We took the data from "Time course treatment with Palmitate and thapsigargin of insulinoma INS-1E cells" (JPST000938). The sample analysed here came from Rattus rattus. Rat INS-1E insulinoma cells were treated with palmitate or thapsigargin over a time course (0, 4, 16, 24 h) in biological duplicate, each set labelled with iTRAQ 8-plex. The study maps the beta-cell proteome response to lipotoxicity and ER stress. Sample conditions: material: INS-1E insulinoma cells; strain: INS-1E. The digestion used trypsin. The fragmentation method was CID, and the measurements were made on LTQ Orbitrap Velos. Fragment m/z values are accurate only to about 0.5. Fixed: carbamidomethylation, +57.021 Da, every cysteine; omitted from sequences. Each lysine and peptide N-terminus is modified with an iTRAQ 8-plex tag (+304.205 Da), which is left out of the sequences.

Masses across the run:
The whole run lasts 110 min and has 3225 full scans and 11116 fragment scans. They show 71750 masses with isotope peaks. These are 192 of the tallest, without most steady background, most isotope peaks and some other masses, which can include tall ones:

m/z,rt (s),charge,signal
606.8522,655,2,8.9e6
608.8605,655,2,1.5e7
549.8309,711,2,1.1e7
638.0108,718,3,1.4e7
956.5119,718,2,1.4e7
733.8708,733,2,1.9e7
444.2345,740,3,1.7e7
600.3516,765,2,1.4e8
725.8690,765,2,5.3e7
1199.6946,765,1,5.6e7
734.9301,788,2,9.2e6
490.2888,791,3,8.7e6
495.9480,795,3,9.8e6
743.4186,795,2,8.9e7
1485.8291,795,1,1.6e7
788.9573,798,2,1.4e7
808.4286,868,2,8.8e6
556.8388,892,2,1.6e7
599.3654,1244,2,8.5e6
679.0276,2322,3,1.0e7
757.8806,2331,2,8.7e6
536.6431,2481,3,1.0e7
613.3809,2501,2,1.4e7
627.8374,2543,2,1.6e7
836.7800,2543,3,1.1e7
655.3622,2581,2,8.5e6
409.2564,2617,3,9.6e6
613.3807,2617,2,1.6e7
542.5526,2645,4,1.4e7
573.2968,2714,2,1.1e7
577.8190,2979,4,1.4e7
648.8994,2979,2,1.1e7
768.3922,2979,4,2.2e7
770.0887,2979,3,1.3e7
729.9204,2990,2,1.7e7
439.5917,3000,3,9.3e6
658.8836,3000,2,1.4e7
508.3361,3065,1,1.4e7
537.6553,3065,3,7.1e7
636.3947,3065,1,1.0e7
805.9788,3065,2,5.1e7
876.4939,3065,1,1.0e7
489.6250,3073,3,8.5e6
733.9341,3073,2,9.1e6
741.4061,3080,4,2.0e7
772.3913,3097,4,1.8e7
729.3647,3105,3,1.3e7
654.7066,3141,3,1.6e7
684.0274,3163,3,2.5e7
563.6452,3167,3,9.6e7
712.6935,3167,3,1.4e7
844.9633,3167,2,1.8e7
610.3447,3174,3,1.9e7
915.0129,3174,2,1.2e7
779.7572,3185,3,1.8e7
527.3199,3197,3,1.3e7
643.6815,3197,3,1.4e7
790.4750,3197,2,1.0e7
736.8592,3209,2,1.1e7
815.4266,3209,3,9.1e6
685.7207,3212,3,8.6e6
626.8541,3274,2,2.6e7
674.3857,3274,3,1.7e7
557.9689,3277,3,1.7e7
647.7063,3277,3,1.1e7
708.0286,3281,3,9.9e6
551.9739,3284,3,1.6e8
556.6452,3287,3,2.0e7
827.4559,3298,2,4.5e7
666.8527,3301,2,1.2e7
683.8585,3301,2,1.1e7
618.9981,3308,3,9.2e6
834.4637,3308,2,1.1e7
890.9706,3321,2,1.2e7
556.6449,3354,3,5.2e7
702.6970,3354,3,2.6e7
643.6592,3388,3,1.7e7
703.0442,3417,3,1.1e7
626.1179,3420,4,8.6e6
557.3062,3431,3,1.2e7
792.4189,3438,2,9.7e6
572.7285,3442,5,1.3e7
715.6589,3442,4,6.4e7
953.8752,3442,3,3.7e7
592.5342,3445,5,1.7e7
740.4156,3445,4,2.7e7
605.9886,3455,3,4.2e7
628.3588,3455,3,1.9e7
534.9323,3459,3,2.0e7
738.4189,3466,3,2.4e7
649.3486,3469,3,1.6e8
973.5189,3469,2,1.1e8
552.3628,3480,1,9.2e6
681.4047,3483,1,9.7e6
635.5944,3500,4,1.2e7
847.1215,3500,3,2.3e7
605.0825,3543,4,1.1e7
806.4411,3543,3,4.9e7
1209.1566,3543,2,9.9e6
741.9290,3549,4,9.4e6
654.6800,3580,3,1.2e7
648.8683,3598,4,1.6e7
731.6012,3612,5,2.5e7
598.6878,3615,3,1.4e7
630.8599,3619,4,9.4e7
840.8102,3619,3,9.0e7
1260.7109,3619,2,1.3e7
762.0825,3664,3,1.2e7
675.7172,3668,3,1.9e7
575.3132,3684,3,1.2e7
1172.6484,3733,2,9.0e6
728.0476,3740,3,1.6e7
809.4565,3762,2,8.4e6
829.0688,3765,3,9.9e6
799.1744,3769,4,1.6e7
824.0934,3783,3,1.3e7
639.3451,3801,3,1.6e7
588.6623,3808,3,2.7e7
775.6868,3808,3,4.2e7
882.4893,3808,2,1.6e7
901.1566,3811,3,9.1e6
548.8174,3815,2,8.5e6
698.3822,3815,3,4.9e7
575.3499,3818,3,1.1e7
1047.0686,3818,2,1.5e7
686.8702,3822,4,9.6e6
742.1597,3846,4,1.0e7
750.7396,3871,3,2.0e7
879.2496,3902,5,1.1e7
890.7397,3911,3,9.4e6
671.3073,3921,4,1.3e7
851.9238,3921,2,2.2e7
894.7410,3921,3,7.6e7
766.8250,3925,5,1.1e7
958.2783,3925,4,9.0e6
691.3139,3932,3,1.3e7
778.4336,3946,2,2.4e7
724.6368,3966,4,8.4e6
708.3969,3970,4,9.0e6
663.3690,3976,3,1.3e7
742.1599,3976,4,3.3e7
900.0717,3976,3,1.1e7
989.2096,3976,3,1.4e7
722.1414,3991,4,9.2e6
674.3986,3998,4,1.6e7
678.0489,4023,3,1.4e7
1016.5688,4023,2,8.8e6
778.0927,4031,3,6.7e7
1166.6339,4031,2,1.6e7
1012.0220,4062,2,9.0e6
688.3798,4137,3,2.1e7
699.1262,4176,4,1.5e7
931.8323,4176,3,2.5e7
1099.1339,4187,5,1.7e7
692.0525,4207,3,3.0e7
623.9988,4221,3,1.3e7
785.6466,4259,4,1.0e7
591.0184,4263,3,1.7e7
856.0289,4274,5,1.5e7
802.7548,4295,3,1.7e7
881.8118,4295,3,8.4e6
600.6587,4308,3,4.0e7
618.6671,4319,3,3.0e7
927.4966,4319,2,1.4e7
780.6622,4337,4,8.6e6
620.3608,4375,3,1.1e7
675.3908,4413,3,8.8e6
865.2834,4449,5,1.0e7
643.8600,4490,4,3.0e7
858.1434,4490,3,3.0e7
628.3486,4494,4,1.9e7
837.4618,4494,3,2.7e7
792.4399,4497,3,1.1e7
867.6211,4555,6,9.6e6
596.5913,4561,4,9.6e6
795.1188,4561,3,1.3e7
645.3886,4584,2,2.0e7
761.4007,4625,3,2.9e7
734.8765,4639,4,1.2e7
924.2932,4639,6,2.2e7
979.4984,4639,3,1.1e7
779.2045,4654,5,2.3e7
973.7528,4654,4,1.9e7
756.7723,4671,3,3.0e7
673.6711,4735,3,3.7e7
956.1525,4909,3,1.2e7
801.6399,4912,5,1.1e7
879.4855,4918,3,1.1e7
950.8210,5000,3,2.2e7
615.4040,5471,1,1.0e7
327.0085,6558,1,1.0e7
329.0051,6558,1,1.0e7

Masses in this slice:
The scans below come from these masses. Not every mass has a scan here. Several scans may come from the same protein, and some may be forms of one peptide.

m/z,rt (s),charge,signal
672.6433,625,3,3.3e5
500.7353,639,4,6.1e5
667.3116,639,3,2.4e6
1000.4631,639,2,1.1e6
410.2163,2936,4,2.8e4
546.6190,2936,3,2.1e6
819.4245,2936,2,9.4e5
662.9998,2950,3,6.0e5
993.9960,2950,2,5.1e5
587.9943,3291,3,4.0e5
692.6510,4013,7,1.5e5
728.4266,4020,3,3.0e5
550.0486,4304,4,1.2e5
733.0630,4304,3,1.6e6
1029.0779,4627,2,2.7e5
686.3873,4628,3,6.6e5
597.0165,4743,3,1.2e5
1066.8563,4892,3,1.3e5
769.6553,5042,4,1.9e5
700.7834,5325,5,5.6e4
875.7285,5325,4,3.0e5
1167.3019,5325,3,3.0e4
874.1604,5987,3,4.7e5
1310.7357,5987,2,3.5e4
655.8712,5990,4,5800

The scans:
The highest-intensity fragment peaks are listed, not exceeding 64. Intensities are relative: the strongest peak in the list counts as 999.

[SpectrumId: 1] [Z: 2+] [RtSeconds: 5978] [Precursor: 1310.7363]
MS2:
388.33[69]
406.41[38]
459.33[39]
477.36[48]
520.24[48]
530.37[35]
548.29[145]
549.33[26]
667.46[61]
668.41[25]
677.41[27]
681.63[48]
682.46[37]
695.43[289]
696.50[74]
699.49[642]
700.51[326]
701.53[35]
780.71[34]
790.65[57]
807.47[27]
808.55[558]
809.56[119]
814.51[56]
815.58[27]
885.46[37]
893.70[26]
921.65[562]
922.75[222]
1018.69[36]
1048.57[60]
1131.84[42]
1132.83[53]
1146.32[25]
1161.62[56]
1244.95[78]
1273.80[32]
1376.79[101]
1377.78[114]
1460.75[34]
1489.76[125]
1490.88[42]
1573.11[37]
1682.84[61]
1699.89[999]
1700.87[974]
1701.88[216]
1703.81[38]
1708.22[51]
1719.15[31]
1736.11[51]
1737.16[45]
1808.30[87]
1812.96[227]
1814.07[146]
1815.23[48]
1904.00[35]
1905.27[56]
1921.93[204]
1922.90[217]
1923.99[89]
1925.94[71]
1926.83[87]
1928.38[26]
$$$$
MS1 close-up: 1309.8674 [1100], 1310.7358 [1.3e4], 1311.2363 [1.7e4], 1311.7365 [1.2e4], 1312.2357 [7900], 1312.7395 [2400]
Best hit: TAAFLLPILSQIYADGPGEALR - confident, 99%
Source protein: RNA helicase (Ddx3x, D4ADE8, Rattus norvegicus)
Peak identities: y16+ 1699.89, y16+ iso1 1700.87, y7+ 699.49, b6+ 921.65, b5+ 808.55, y7+ iso1 700.51, b4+ 695.43, y17+ 1812.96, b6+ iso1 922.75, b15+ iso1 1922.90, b15+ 1921.93, y17+ iso1 1814.07, b3+ 548.29, y14+ 1489.76, b5+ iso1 809.56, y13+ 1376.79, y18+ iso1 1926.83, b9+ 1244.95, b4+ iso1 696.50, y18+ 1925.94, y16-NH3+ 1682.84, a4+ 667.46, y10+ 1048.57, b5-H2O+ 790.65, y8+ 814.51, y11+ 1161.62, b15-NH3+ 1905.27, b13+ 1736.11, a3+ 520.24, b2+ 477.36, b13+ iso1 1737.16, y14+ iso1 1490.88, b8+ 1131.84, b2-H2O+ 459.33, b1+ 406.41, b12+ 1573.11, y9+ 885.46, b7+ 1018.69, b15-H2O+ 1904.00, b3-H2O+ 530.37, b13-NH3+ 1719.15, y8+ iso1 815.58, b4-H2O+ 677.41, a6+ 893.70, b3+ iso1 549.33

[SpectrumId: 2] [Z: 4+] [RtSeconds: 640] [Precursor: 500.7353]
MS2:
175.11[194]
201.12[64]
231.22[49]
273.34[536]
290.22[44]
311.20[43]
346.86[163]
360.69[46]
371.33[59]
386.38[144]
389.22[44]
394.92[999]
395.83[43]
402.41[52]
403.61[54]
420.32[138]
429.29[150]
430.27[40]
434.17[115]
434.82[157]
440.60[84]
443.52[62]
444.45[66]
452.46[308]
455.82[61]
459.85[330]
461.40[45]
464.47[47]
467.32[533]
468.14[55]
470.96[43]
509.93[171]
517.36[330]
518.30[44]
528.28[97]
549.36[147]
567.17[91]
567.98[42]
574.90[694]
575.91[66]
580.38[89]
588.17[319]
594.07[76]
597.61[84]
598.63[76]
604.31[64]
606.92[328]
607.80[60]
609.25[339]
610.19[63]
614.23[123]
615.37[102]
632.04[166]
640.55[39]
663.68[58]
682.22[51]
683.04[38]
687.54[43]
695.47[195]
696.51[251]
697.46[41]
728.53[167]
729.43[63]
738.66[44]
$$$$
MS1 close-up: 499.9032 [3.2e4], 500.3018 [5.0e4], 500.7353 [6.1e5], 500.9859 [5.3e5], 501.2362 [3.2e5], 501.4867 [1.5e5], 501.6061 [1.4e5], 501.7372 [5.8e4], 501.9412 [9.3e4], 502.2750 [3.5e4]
Best hit: RCVM(+15.99)DDDNEVRDR - confident, 99%
Source protein: Coatomer subunit gamma-1 (Copg1, Q4AEF8, Rattus norvegicus)
Peak identities: y6++ 394.92, y4++ 273.34, b12+++ 609.25, b7++ 606.92, y7++ 452.46, y1+ 175.11, y8++ 509.93, b9++ 728.53, y3-NH3+ 429.29, b6++ 549.36, b4++ 434.17, y4-NH3+ 528.28, y9++ 567.17, b1+ 461.40, y2+ 290.22, y3-NH3+ iso1 430.27

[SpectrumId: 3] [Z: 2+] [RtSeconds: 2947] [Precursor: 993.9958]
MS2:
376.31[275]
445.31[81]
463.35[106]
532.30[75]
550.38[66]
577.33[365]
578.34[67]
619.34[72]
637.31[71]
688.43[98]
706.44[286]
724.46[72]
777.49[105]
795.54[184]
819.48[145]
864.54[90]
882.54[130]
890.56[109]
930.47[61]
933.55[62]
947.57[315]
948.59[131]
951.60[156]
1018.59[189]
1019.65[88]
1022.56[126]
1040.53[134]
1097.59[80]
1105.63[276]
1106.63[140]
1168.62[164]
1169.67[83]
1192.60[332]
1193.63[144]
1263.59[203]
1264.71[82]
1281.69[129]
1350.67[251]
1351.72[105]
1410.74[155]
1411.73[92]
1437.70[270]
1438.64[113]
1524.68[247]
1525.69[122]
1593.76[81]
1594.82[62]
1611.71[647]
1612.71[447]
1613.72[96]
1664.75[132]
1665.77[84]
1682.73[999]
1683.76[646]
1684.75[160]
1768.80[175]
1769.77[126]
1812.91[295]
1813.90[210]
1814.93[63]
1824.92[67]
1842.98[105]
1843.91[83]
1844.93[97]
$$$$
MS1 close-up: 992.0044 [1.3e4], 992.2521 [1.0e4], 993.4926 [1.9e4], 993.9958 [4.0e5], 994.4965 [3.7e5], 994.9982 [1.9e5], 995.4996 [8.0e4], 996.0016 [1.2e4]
Best hit: ASSSSASSAGALESSLDR - confident, 99%
Source protein: Regulation of nuclear pre-mRNA domain containing 2 (Rprd2, A0A0G2JTD1, Rattus norvegicus)
Peak identities: y17+ 1611.71, y17+ iso1 1612.71, y5+ 577.33, y12+ 1192.60, y9+ 947.57, b17+ 1812.91, b5-H2O+ or y6+ 706.44, y11+ 1105.63, b1+ 376.31, y15+ 1437.70, y14+ 1350.67, y16+ 1524.68, b17+ iso1 1813.90, y13+ 1263.59, y10+ 1018.59, b6+ 795.54, b11+ 1168.62, b8-H2O+ 951.60, b13+ 1410.74, y7+ 819.48, y12+ iso1 1193.63, y11+ iso1 1106.63, b9+ 1040.53, y9+ iso1 948.59, b7+ 882.54, b12+ 1281.69, b9-H2O+ 1022.56, y16+ iso1 1525.69, y15+ iso1 1438.64, y8+ 890.56, b2+ 463.35, y14+ iso1 1351.72, b6-H2O+ 777.49, y6-H2O+ 688.43, b13+ iso1 1411.73, b7-H2O+ 864.54, y10+ iso1 1019.65, b11+ iso1 1169.67, y13+ iso1 1264.71, y17-H2O+ 1593.76, b2-H2O+ 445.31, b10+ 1097.59, b3-H2O+ 532.30, b4-H2O+ 619.34, b5+ 724.46, b4+ 637.31, y5+ iso1 578.34, b3+ 550.38, y9-NH3+ 930.47

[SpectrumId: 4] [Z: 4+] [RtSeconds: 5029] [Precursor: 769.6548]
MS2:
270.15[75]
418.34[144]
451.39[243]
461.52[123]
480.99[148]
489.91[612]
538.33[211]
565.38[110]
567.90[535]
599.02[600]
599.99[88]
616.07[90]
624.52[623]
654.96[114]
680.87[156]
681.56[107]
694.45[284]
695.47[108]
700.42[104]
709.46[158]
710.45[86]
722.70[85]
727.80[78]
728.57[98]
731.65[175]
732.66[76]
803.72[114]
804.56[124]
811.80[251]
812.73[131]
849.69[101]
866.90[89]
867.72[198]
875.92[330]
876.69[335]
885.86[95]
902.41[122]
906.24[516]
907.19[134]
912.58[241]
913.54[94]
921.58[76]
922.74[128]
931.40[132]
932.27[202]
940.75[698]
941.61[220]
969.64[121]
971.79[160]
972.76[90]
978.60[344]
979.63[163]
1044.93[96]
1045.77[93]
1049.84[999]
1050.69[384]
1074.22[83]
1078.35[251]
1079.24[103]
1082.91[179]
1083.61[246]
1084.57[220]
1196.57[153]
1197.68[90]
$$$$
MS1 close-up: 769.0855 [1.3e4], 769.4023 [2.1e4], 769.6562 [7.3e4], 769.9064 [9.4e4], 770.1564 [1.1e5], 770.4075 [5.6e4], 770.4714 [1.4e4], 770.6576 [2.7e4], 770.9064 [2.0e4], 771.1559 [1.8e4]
Best hit: LFEAFGNIEECTILRGPDGNSK - confident, 99%
Source protein: CUGBP Elav-like family member 4 (Celf4, A0A8I5ZKE7, Rattus norvegicus)
Peak identities: b15++ 1049.84, y14++ 940.75, y9++ 624.52, y7++ 489.91, b8++ 599.02, y8++ 567.90, b13-H2O++ 906.24, y7+ 978.60, y13++ 875.92, b3+ 694.45, b16++ 1078.35, y12++ 811.80, b7+ 1083.61, y1+ 451.39, b5+ 912.58, y2+ 538.33, y17++ 1082.91, y11++ 731.65, y7+ iso1 979.63, b14++ 971.79, y4+ 709.46, b1+ 418.34, y6++ 461.52, b6+ 969.64, b2+ 565.38, b3+ iso1 695.47, b12-H2O++ 849.69, b5+ iso1 913.54, y4+ iso1 710.45, b10++ 727.80, y6+ 921.58, y2++ 270.15

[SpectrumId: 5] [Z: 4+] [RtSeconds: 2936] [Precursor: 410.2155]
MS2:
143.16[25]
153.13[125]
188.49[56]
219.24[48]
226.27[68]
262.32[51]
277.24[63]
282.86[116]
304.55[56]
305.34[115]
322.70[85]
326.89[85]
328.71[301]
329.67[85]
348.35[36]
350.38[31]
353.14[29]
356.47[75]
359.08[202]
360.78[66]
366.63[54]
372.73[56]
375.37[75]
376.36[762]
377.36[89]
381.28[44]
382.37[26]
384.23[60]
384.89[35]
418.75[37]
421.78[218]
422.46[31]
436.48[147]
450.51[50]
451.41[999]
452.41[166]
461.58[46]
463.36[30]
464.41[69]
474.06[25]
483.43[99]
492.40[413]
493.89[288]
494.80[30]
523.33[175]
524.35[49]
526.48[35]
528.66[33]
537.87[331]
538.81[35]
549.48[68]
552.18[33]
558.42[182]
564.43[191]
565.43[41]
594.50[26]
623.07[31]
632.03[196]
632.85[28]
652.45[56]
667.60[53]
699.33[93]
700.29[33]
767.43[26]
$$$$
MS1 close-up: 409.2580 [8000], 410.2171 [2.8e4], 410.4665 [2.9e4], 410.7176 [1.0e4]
Best hit: AFEDCM(+15.99)LK - confident, 99%
Source protein: Ectonucleoside triphosphate diphosphohydrolase 3 (Entpd3, A0A0G2K5S7, Rattus norvegicus)
Peak identities: y1+ 451.41, b1+ 376.36, b6++ 537.87, y5++ 493.89, y7++ 632.03, y2+ 564.43, y6++ 558.42, b2+ 523.33, y1+ iso1 452.41, y4++ 436.48, y2++ 282.86, b1+ iso1 377.36, b3++ 326.89, b3+ 652.45, b2+ iso1 524.35, y2+ iso1 565.43, a1+ 348.35, b4+ 767.43

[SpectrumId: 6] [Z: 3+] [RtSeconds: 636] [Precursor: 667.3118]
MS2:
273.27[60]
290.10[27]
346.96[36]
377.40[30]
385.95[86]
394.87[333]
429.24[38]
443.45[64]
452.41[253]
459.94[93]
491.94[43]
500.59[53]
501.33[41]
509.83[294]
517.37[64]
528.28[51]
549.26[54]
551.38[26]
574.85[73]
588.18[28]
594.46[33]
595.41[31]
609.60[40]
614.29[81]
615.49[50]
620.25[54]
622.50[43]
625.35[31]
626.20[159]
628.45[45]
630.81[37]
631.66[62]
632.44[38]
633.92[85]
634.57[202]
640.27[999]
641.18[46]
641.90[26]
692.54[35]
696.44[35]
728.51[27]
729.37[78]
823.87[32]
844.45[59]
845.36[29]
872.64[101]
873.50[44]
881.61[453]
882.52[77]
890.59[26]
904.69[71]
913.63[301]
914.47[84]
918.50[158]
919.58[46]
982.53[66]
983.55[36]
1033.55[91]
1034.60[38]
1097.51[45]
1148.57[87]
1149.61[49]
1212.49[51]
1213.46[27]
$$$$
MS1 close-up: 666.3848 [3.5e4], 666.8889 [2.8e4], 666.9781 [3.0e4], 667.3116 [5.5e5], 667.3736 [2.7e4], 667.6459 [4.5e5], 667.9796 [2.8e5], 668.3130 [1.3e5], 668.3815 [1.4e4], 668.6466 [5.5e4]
The same neutral mass as scan 2, in a different charge state and at about the same time. The peaks in common include scan 2's b6++, b9++, y2+, y6++, y7++ and y8++.
Best hit: RCVM(+15.99)DDDNEVRDR - confident, 99%
Source protein: Coatomer subunit gamma-1 (Copg1, Q4AEF8, Rattus norvegicus)
Peak identities: y10++ 640.27, y6++ 394.87, b12++ 913.63, y8++ 509.83, y7++ 452.41, y6-H2O++ 385.95, b5+ 982.53, b6++ 549.26, b7+ 1212.49, y4-NH3+ 528.28, b6+ 1097.51, y3-NH3+ 429.24, b5+ iso1 983.55, b9++ 728.51, b7+ iso1 1213.46, y2+ 290.10

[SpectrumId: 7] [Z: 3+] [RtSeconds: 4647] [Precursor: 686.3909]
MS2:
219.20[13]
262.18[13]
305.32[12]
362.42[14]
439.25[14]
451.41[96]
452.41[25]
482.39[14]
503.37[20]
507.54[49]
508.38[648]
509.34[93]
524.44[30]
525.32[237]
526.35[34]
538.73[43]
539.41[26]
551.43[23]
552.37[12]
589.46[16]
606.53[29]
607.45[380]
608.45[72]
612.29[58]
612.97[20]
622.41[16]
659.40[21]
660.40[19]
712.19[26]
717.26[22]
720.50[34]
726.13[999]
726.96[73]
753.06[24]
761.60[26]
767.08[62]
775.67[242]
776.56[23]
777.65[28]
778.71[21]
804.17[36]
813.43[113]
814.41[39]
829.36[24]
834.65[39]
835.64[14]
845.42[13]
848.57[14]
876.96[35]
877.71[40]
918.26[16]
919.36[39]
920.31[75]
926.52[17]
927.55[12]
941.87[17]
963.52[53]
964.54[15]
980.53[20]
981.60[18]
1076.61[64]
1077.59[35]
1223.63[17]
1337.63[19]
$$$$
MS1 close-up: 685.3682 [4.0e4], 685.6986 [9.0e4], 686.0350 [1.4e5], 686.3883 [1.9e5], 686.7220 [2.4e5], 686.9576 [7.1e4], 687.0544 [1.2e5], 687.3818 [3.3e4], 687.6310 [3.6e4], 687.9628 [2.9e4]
Best hit: GYPPEDIFNLVGK - confident, 99%
Source protein: N-acetylneuraminate-9-phosphate synthase (Nans, A0A8I6GKW3, Rattus norvegicus)
Peak identities: b10++ 726.13, y2+ 508.38, y3+ 607.45, b11++ 775.67, b2+ 525.32, y1+ 451.41, y2+ iso1 509.34, y3+ iso1 608.45, b7+ 1076.61, b8++ 612.29, b6+ 963.52, y5+ 834.65, b12++ 804.17, b7+ iso1 1077.59, y4+ 720.50, b2+ iso1 526.35, y1+ iso1 452.41, b8+ 1223.63, b3+ 622.41, b6+ iso1 964.54, y5+ iso1 835.64

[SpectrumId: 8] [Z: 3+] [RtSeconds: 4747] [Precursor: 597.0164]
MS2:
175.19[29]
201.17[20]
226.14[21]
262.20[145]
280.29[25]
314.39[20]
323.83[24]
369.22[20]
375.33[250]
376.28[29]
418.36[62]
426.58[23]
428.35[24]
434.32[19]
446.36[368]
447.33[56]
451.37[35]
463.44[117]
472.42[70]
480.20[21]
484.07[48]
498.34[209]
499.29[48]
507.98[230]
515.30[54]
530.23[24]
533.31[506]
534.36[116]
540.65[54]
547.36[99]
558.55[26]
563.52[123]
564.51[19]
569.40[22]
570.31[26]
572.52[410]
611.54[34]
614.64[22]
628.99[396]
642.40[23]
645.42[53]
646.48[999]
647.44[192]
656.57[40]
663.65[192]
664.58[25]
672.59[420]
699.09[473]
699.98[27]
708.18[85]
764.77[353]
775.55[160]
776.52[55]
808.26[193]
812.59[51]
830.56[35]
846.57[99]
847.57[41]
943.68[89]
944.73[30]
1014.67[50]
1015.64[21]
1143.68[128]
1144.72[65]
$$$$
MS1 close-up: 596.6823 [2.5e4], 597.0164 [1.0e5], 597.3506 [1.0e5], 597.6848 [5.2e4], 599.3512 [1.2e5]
Best hit: ELVPSLAEISALSR - confident, 99%
Source protein: Pleckstrin homology domain-containing family H member 3 (Plekhh3, Q3B7L1, Rattus norvegicus)
Peak identities: y6+ or b3+ 646.48, y5+ 533.31, b11-H2O++ 699.09, b10++ 672.59, y11++ or b8++ 572.52, b9++ 628.99, y4+ 446.36, b12++ 764.77, y3+ 375.33, b7++ 507.98, b13++ 808.26, b10-H2O++ 663.65, y7+ 775.55, y2+ 262.20, y11+ or b8+ 1143.68, b8-H2O++ or y11-H2O++ 563.52, y5+ iso1 534.36, b2+ 547.36, y8+ 846.57, b6+ 943.68, b11++ 708.18, y4+ iso1 447.33, y7+ iso1 776.52, b5-H2O+ 812.59, b7+ 1014.67, y8+ iso1 847.57, b5+ 830.56, b6+ iso1 944.73, y1+ 175.19, y3+ iso1 376.28, y4-H2O+ 428.35, b7+ iso1 1015.64, b1+ 434.32

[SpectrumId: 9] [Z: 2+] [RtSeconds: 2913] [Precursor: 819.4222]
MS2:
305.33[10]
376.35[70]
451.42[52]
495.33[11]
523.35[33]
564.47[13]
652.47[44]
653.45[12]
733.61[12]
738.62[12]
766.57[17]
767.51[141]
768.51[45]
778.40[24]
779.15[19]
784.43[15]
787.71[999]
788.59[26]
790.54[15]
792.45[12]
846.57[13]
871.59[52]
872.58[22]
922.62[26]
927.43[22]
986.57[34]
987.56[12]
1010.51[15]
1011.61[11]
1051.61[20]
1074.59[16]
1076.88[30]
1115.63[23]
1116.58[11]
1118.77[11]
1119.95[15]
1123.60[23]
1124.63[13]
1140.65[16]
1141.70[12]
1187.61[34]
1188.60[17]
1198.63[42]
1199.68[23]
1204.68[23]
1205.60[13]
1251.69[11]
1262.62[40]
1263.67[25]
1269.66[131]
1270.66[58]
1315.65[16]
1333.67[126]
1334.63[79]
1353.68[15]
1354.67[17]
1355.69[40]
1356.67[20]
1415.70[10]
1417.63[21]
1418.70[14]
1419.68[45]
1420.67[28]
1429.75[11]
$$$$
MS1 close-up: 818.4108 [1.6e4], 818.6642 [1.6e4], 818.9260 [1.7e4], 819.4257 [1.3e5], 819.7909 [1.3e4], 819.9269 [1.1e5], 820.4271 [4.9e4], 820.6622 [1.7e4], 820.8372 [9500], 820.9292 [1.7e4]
The same neutral mass as scan 5, at another charge and at about the same time. Shared peaks include scan 5's b1+, b2+, b3+, b4+, y1+ and y2+.
Best hit: AFEDCM(+15.99)LK - confident, 99%
Source protein: Ectonucleoside triphosphate diphosphohydrolase 3 (Entpd3, A0A0G2K5S7, Rattus norvegicus)
Peak identities: b4+ 767.51, b1+ 376.35, y1+ 451.42, y4+ 871.59, b4+ iso1 768.51, b3+ 652.47, y7+ 1262.62, y5+ 986.57, b7+ 1187.61, b2+ 523.35, y7+ iso1 1263.67, y6+ 1115.63, y4+ iso1 872.58, b5+ 927.43, b7+ iso1 1188.60, b6+ 1074.59, y2+ 564.47, b3+ iso1 653.45, y5+ iso1 987.56, y6+ iso1 1116.58

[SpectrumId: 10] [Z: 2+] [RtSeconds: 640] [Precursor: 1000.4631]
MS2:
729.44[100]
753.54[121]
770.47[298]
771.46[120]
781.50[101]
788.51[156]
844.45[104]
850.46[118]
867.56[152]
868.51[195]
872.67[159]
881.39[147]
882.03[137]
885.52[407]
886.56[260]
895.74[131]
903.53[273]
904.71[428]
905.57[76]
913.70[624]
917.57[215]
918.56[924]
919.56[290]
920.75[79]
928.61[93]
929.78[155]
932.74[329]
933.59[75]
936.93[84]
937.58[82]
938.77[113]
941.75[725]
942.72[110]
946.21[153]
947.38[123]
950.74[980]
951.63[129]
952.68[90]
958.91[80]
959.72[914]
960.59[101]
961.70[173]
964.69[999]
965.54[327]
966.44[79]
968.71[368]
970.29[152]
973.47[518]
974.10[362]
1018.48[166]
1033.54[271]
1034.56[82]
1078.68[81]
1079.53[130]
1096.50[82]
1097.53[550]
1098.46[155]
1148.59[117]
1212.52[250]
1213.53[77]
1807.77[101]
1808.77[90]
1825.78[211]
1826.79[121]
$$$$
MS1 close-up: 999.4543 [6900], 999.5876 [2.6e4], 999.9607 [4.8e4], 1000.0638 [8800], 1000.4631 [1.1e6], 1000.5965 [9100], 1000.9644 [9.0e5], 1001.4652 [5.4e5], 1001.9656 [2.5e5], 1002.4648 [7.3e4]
The same neutral mass as scan 6, in a different charge state and at about the same time. Shared peaks include scan 6's b6+, b7+ and b12++.
Best hit: RCVM(+15.99)DDDNEVRDR - confident, 99%
Source protein: Coatomer subunit gamma-1 (Copg1, Q4AEF8, Rattus norvegicus)
Peak identities: b12++ 913.70, b6+ 1097.53, y12++ or y6-H2O+ 770.47, y7+ 903.53, b7+ 1212.52, b12+ 1825.78, y8+ 1018.48, y6+ 788.51, b6+ iso1 1098.46, b4+ 867.56, b6-H2O+ 1079.53, b12+ iso1 1826.79, b4-NH3+ 850.46, b12-H2O+ 1807.77, b7+ iso1 1213.53

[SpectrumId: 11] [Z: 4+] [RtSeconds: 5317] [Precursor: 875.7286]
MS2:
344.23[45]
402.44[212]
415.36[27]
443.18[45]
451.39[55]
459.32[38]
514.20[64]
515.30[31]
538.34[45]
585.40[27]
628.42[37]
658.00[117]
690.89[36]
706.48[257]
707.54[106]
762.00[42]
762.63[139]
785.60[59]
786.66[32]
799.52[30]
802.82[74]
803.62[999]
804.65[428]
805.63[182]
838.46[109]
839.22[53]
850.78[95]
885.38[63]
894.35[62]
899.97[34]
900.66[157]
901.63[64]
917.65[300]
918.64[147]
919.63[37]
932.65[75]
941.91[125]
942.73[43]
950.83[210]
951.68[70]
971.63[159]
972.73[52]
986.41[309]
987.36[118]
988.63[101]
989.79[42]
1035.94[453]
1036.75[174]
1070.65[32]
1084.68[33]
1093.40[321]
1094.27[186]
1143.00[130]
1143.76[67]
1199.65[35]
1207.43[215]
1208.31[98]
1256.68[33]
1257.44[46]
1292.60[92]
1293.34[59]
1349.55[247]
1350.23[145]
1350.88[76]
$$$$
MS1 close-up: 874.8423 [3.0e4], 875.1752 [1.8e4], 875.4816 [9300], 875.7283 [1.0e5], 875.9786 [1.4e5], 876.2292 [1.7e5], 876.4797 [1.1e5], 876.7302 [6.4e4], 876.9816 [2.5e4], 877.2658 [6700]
Best hit: LAQAM(+15.99)ETALAHLESLAVDVEVANPPASK - confident, 99%
Source protein: RING-type E3 ubiquitin transferase (Pja1, A0A8I6AEG5, Rattus norvegicus)
Peak identities: y5+ 803.62, b17++ 1035.94, y5+ iso1 804.65, b18++ 1093.40, b16++ 986.41, y6+ 917.65, y4+ 706.48, b23++ 1349.55, b20++ 1207.43, y5++ 402.44, b15++ 950.83, y7-NH3+ 971.63, y6-NH3+ 900.66, y6+ iso1 918.64, b19++ 1143.00, y4+ iso1 707.54, y7+ 988.63, b13++ 850.78, b22++ 1292.60, y6-NH3+ iso1 901.63, b14++ 894.35, y5-H2O+ 785.60, y1+ 451.39, y7-NH3+ iso1 972.73, y2+ 538.34, y7+ iso1 989.79, y6++ 459.32, y9-NH3+ 1199.65, b21++ 1256.68, y8-NH3+ 1070.65, y5-H2O+ iso1 786.66

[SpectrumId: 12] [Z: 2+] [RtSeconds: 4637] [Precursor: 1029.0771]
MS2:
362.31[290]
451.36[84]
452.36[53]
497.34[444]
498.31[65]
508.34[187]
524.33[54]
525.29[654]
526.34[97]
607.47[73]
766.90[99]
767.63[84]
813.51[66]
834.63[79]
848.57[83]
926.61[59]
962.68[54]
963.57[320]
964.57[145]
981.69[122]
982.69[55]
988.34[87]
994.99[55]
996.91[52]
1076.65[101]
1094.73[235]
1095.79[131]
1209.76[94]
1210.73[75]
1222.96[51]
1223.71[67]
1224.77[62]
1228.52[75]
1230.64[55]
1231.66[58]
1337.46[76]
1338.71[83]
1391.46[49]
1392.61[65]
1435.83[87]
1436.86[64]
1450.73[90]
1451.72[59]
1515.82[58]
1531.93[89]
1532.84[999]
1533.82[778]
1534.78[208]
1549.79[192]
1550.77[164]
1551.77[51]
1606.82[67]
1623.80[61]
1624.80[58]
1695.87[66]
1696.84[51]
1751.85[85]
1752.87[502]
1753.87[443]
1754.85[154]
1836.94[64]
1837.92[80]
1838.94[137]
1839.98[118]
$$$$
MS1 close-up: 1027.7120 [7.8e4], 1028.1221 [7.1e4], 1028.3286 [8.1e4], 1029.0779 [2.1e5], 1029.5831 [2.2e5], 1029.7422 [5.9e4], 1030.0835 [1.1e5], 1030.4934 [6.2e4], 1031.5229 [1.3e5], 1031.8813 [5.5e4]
Same neutral mass as scan 7, at another charge and at about the same time. Shared peaks include scan 7's b2+, b6+, b7+, b8+, y1+, y2+, y3+ and y5+.
Best hit: GYPPEDIFNLVGK - confident, 99%
Source protein: N-acetylneuraminate-9-phosphate synthase (Nans, A0A8I6GKW3, Rattus norvegicus)
Peak identities: y11+ 1532.84, y11+ iso1 1533.82, b2+ 525.29, a2+ 497.34, b6+ 963.57, b1+ 362.31, y7+ 1094.73, b11+ 1549.79, y2+ 508.34, b11+ iso1 1550.77, y7+ iso1 1095.79, y6+ 981.69, b7+ 1076.65, y11++ 766.90, b2+ iso1 526.34, y8+ 1209.76, b10+ 1450.73, b11-H2O+ 1531.93, y10+ 1435.83, y1+ 451.36, b5+ 848.57, y9+ 1338.71, y5+ 834.63, y8+ iso1 1210.73, y3+ 607.47, b12+ 1606.82, b8+ 1223.71, y12+ 1695.87, y10+ iso1 1436.86, b8+ iso1 1224.77, b10+ iso1 1451.72, y11-NH3+ 1515.82, y6+ iso1 982.69, y12+ iso1 1696.84

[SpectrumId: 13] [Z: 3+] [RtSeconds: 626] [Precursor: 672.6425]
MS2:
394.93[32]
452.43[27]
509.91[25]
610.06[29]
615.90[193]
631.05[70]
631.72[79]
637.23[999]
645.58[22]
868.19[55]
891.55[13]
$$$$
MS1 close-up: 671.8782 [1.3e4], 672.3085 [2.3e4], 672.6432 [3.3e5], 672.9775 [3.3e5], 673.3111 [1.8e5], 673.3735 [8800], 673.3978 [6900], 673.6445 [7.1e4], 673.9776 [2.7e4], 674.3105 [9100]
Best hit: RCVM(+31.99)DDDNEVRDR - unlikely, 35%
Source protein: Coatomer subunit gamma-1 (Copg1, Q4AEF8, Rattus norvegicus), if the peptide is right
Peak identities: y6++ 394.93, y7++ 452.43, y8++ 509.91

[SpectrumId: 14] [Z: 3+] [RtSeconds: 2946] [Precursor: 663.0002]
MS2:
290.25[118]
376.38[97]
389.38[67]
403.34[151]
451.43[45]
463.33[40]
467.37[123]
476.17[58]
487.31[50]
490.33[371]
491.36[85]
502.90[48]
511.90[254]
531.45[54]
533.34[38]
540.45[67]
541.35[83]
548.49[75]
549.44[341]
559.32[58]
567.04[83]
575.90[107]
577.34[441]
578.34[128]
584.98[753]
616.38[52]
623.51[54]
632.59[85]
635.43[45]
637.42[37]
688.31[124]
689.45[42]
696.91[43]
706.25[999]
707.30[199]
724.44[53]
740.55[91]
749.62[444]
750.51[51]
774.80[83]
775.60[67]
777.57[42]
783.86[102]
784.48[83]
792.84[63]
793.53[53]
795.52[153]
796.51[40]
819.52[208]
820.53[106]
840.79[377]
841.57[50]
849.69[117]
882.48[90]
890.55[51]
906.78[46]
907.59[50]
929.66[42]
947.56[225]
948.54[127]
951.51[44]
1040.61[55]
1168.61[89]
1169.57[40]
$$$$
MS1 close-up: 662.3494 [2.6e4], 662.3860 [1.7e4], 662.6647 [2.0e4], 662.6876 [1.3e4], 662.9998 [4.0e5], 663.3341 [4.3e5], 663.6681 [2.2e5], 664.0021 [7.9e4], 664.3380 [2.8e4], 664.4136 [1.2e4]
The same neutral mass as scan 3, at another charge and at about the same time. Shared peaks include scan 3's b6+, b7+, b9+, b11+, y5+, y7+, y8+ and y9+.
Best hit: ASSSSASSAGALESSLDR - confident, 99%
Source protein: Regulation of nuclear pre-mRNA domain containing 2 (Rprd2, A0A0G2JTD1, Rattus norvegicus)
Peak identities: b13++ or y6+ 706.25, b11++ 584.98, b14++ 749.62, y5+ 577.34, b16-H2O++ 840.79, y4+ 490.33, b10++ 549.44, b9-H2O++ 511.90, y9+ 947.56, y7+ 819.52, b6+ 795.52, y3+ 403.34, y5+ iso1 578.34, y9+ iso1 948.54, y6-H2O+ 688.31, y2+ 290.25, b16++ 849.69, b11-H2O++ 575.90, y7+ iso1 820.53, b1+ 376.38, b14-H2O++ 740.55, b7+ 882.48, b11+ 1168.61, y13++ or b12-H2O++ 632.59, y4+ iso1 491.36, b10-H2O++ 540.45, y5-H2O+ 559.32, b9+ 1040.61, b5+ 724.44, y8+ 890.55, b8-H2O+ 951.51, b13-H2O++ 696.91, b6-H2O+ 777.57, b6+ iso1 796.51, b11+ iso1 1169.57, b2+ 463.33, b4+ 637.42

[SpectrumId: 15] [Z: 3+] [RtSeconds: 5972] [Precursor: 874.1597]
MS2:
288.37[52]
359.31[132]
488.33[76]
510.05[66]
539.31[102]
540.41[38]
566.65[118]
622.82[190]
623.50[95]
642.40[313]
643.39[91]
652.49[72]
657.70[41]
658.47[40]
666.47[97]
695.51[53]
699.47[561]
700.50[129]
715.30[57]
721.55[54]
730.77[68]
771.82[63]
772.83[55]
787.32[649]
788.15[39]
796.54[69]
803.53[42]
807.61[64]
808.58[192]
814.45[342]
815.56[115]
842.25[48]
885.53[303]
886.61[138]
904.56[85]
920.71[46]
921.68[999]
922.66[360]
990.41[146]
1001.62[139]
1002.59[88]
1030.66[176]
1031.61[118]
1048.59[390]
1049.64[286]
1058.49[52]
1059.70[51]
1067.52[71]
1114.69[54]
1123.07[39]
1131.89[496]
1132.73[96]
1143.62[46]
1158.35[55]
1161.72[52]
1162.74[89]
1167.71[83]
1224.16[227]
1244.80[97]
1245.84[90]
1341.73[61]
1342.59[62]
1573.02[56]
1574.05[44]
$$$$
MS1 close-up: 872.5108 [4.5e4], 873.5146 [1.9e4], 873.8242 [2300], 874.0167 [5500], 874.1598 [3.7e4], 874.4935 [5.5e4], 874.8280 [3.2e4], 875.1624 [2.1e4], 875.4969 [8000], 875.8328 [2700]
Same neutral mass as scan 1, at another charge and at about the same time. Shared peaks include scan 1's b6+, b9+, b12+, y7+, y8+, y9+, y10+ and y11+.
Best hit: TAAFLLPILSQIYADGPGEALR - confident, 99%
Source protein: RNA helicase (Ddx3x, D4ADE8, Rattus norvegicus)
Peak identities: b6+ 921.68, b12++ 787.32, y7+ 699.47, b19++ 1131.89, y10+ 1048.59, b6+ iso1 922.66, y8+ 814.45, y6+ 642.40, y9+ 885.53, y10+ iso1 1049.64, b21++ 1224.16, b5+ 808.58, y10-H2O+ 1030.66, b16++ 990.41, y9+ iso1 886.61, y3+ 359.31, y7+ iso1 700.50, y10-H2O+ iso1 1031.61, b8++ 566.65, y8+ iso1 815.56, b10++ 666.47, b9+ 1244.80, y6+ iso1 643.39, b9+ iso1 1245.84, y4+ 488.33, y8-H2O+ 796.54, b11++ 730.77, b12+ 1573.02, b20-H2O++ 1158.35, b11-H2O++ 721.55, b4+ 695.51, y11+ 1161.72, y2+ 288.37, y11-H2O+ 1143.62, b12+ iso1 1574.05

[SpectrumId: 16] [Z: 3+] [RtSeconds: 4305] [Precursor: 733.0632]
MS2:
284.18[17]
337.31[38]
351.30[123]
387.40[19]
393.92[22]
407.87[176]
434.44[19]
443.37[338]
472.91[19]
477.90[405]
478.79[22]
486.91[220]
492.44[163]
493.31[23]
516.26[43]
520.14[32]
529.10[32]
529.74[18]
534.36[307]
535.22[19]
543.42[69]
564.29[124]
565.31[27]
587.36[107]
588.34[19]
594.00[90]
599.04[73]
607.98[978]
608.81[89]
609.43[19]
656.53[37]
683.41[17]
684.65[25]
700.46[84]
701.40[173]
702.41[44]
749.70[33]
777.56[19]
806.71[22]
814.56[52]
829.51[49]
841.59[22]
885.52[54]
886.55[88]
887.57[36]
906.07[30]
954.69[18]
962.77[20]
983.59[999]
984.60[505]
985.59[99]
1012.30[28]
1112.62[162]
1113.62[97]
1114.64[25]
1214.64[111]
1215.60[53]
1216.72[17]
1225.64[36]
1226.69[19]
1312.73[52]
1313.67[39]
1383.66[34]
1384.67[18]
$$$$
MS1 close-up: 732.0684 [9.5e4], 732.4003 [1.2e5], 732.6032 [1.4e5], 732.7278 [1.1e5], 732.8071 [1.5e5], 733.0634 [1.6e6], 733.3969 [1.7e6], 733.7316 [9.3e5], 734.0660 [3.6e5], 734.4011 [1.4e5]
Best hit: GSDHLASLEPGELAELVR - confident, 99%
Source protein: N-acetylneuraminate-9-phosphate synthase (Nans, A0A8I6GKW3, Rattus norvegicus)
Peak identities: y9+ 983.59, b9++ 607.98, y9+ iso1 984.60, b7-H2O++ 477.90, b6++ 443.37, b8-H2O++ 534.36, b7++ 486.91, b5++ 407.87, b4+ 701.40, y9++ 492.44, y10+ 1112.62, b3+ 564.29, b4++ 351.30, b9+ 1214.64, y5+ 587.36, y10+ iso1 1113.62, y8+ 886.55, y6+ 700.46, b8++ 543.42, b6+ 885.52, b9+ iso1 1215.60, y12+ 1312.73, b5+ 814.56, y7+ 829.51, b4+ iso1 702.41, y4+ 516.26, y12+ iso1 1313.67, b10++ 656.53, y11+ 1225.64, y8+ iso1 887.57, y13+ 1383.66, b12++ 749.70, b15++ 906.07, b17++ 1012.30, b3+ iso1 565.31, b14++ 841.59, y5+ iso1 588.34, y11+ iso1 1226.69, y13+ iso1 1384.67

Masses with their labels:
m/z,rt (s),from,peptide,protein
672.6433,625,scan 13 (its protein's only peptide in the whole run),RCVM(+31.99)DDDNEVRDR (only a guess),"Copg1, if the peptide is right (rests on one peptide)"
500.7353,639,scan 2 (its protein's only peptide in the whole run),RCVM(+15.99)DDDNEVRDR,Copg1 (rests on one peptide)
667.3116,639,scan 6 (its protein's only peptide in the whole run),RCVM(+15.99)DDDNEVRDR,Copg1 (rests on one peptide)
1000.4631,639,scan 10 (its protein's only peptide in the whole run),RCVM(+15.99)DDDNEVRDR,Copg1 (rests on one peptide)
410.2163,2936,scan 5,AFEDCM(+15.99)LK,Entpd3
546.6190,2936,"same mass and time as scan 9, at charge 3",AFEDCM(+15.99)LK,Entpd3
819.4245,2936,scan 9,AFEDCM(+15.99)LK,Entpd3
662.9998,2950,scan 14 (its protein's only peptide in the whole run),ASSSSASSAGALESSLDR,Rprd2 (rests on one peptide)
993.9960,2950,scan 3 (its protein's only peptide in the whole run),ASSSSASSAGALESSLDR,Rprd2 (rests on one peptide)
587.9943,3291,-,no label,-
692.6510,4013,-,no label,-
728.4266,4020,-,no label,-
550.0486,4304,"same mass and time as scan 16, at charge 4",GSDHLASLEPGELAELVR,Nans
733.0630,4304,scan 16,GSDHLASLEPGELAELVR,Nans
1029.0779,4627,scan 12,GYPPEDIFNLVGK,Nans
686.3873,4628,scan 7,GYPPEDIFNLVGK,Nans
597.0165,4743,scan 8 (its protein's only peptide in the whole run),ELVPSLAEISALSR,Plekhh3 (rests on one peptide)
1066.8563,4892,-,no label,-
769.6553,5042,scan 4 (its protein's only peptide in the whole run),LFEAFGNIEECTILRGPDGNSK,Celf4 (rests on one peptide)
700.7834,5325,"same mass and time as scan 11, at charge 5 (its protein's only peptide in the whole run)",LAQAM(+15.99)ETALAHLESLAVDVEVANPPASK,Pja1 (rests on one peptide)
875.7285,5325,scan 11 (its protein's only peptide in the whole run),LAQAM(+15.99)ETALAHLESLAVDVEVANPPASK,Pja1 (rests on one peptide)
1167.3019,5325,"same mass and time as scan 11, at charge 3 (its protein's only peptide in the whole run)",LAQAM(+15.99)ETALAHLESLAVDVEVANPPASK,Pja1 (rests on one peptide)
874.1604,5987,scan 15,TAAFLLPILSQIYADGPGEALR,Ddx3x
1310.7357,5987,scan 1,TAAFLLPILSQIYADGPGEALR,Ddx3x
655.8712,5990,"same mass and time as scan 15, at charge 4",TAAFLLPILSQIYADGPGEALR,Ddx3x

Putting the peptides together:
- Scans 7, 12 and 16: 2 peptides of N-acetylneuraminate-9-phosphate synthase (Nans, A0A8I6GKW3, Rattus norvegicus). These scans cover residues 247-264 and 321-333 of its 363 residues.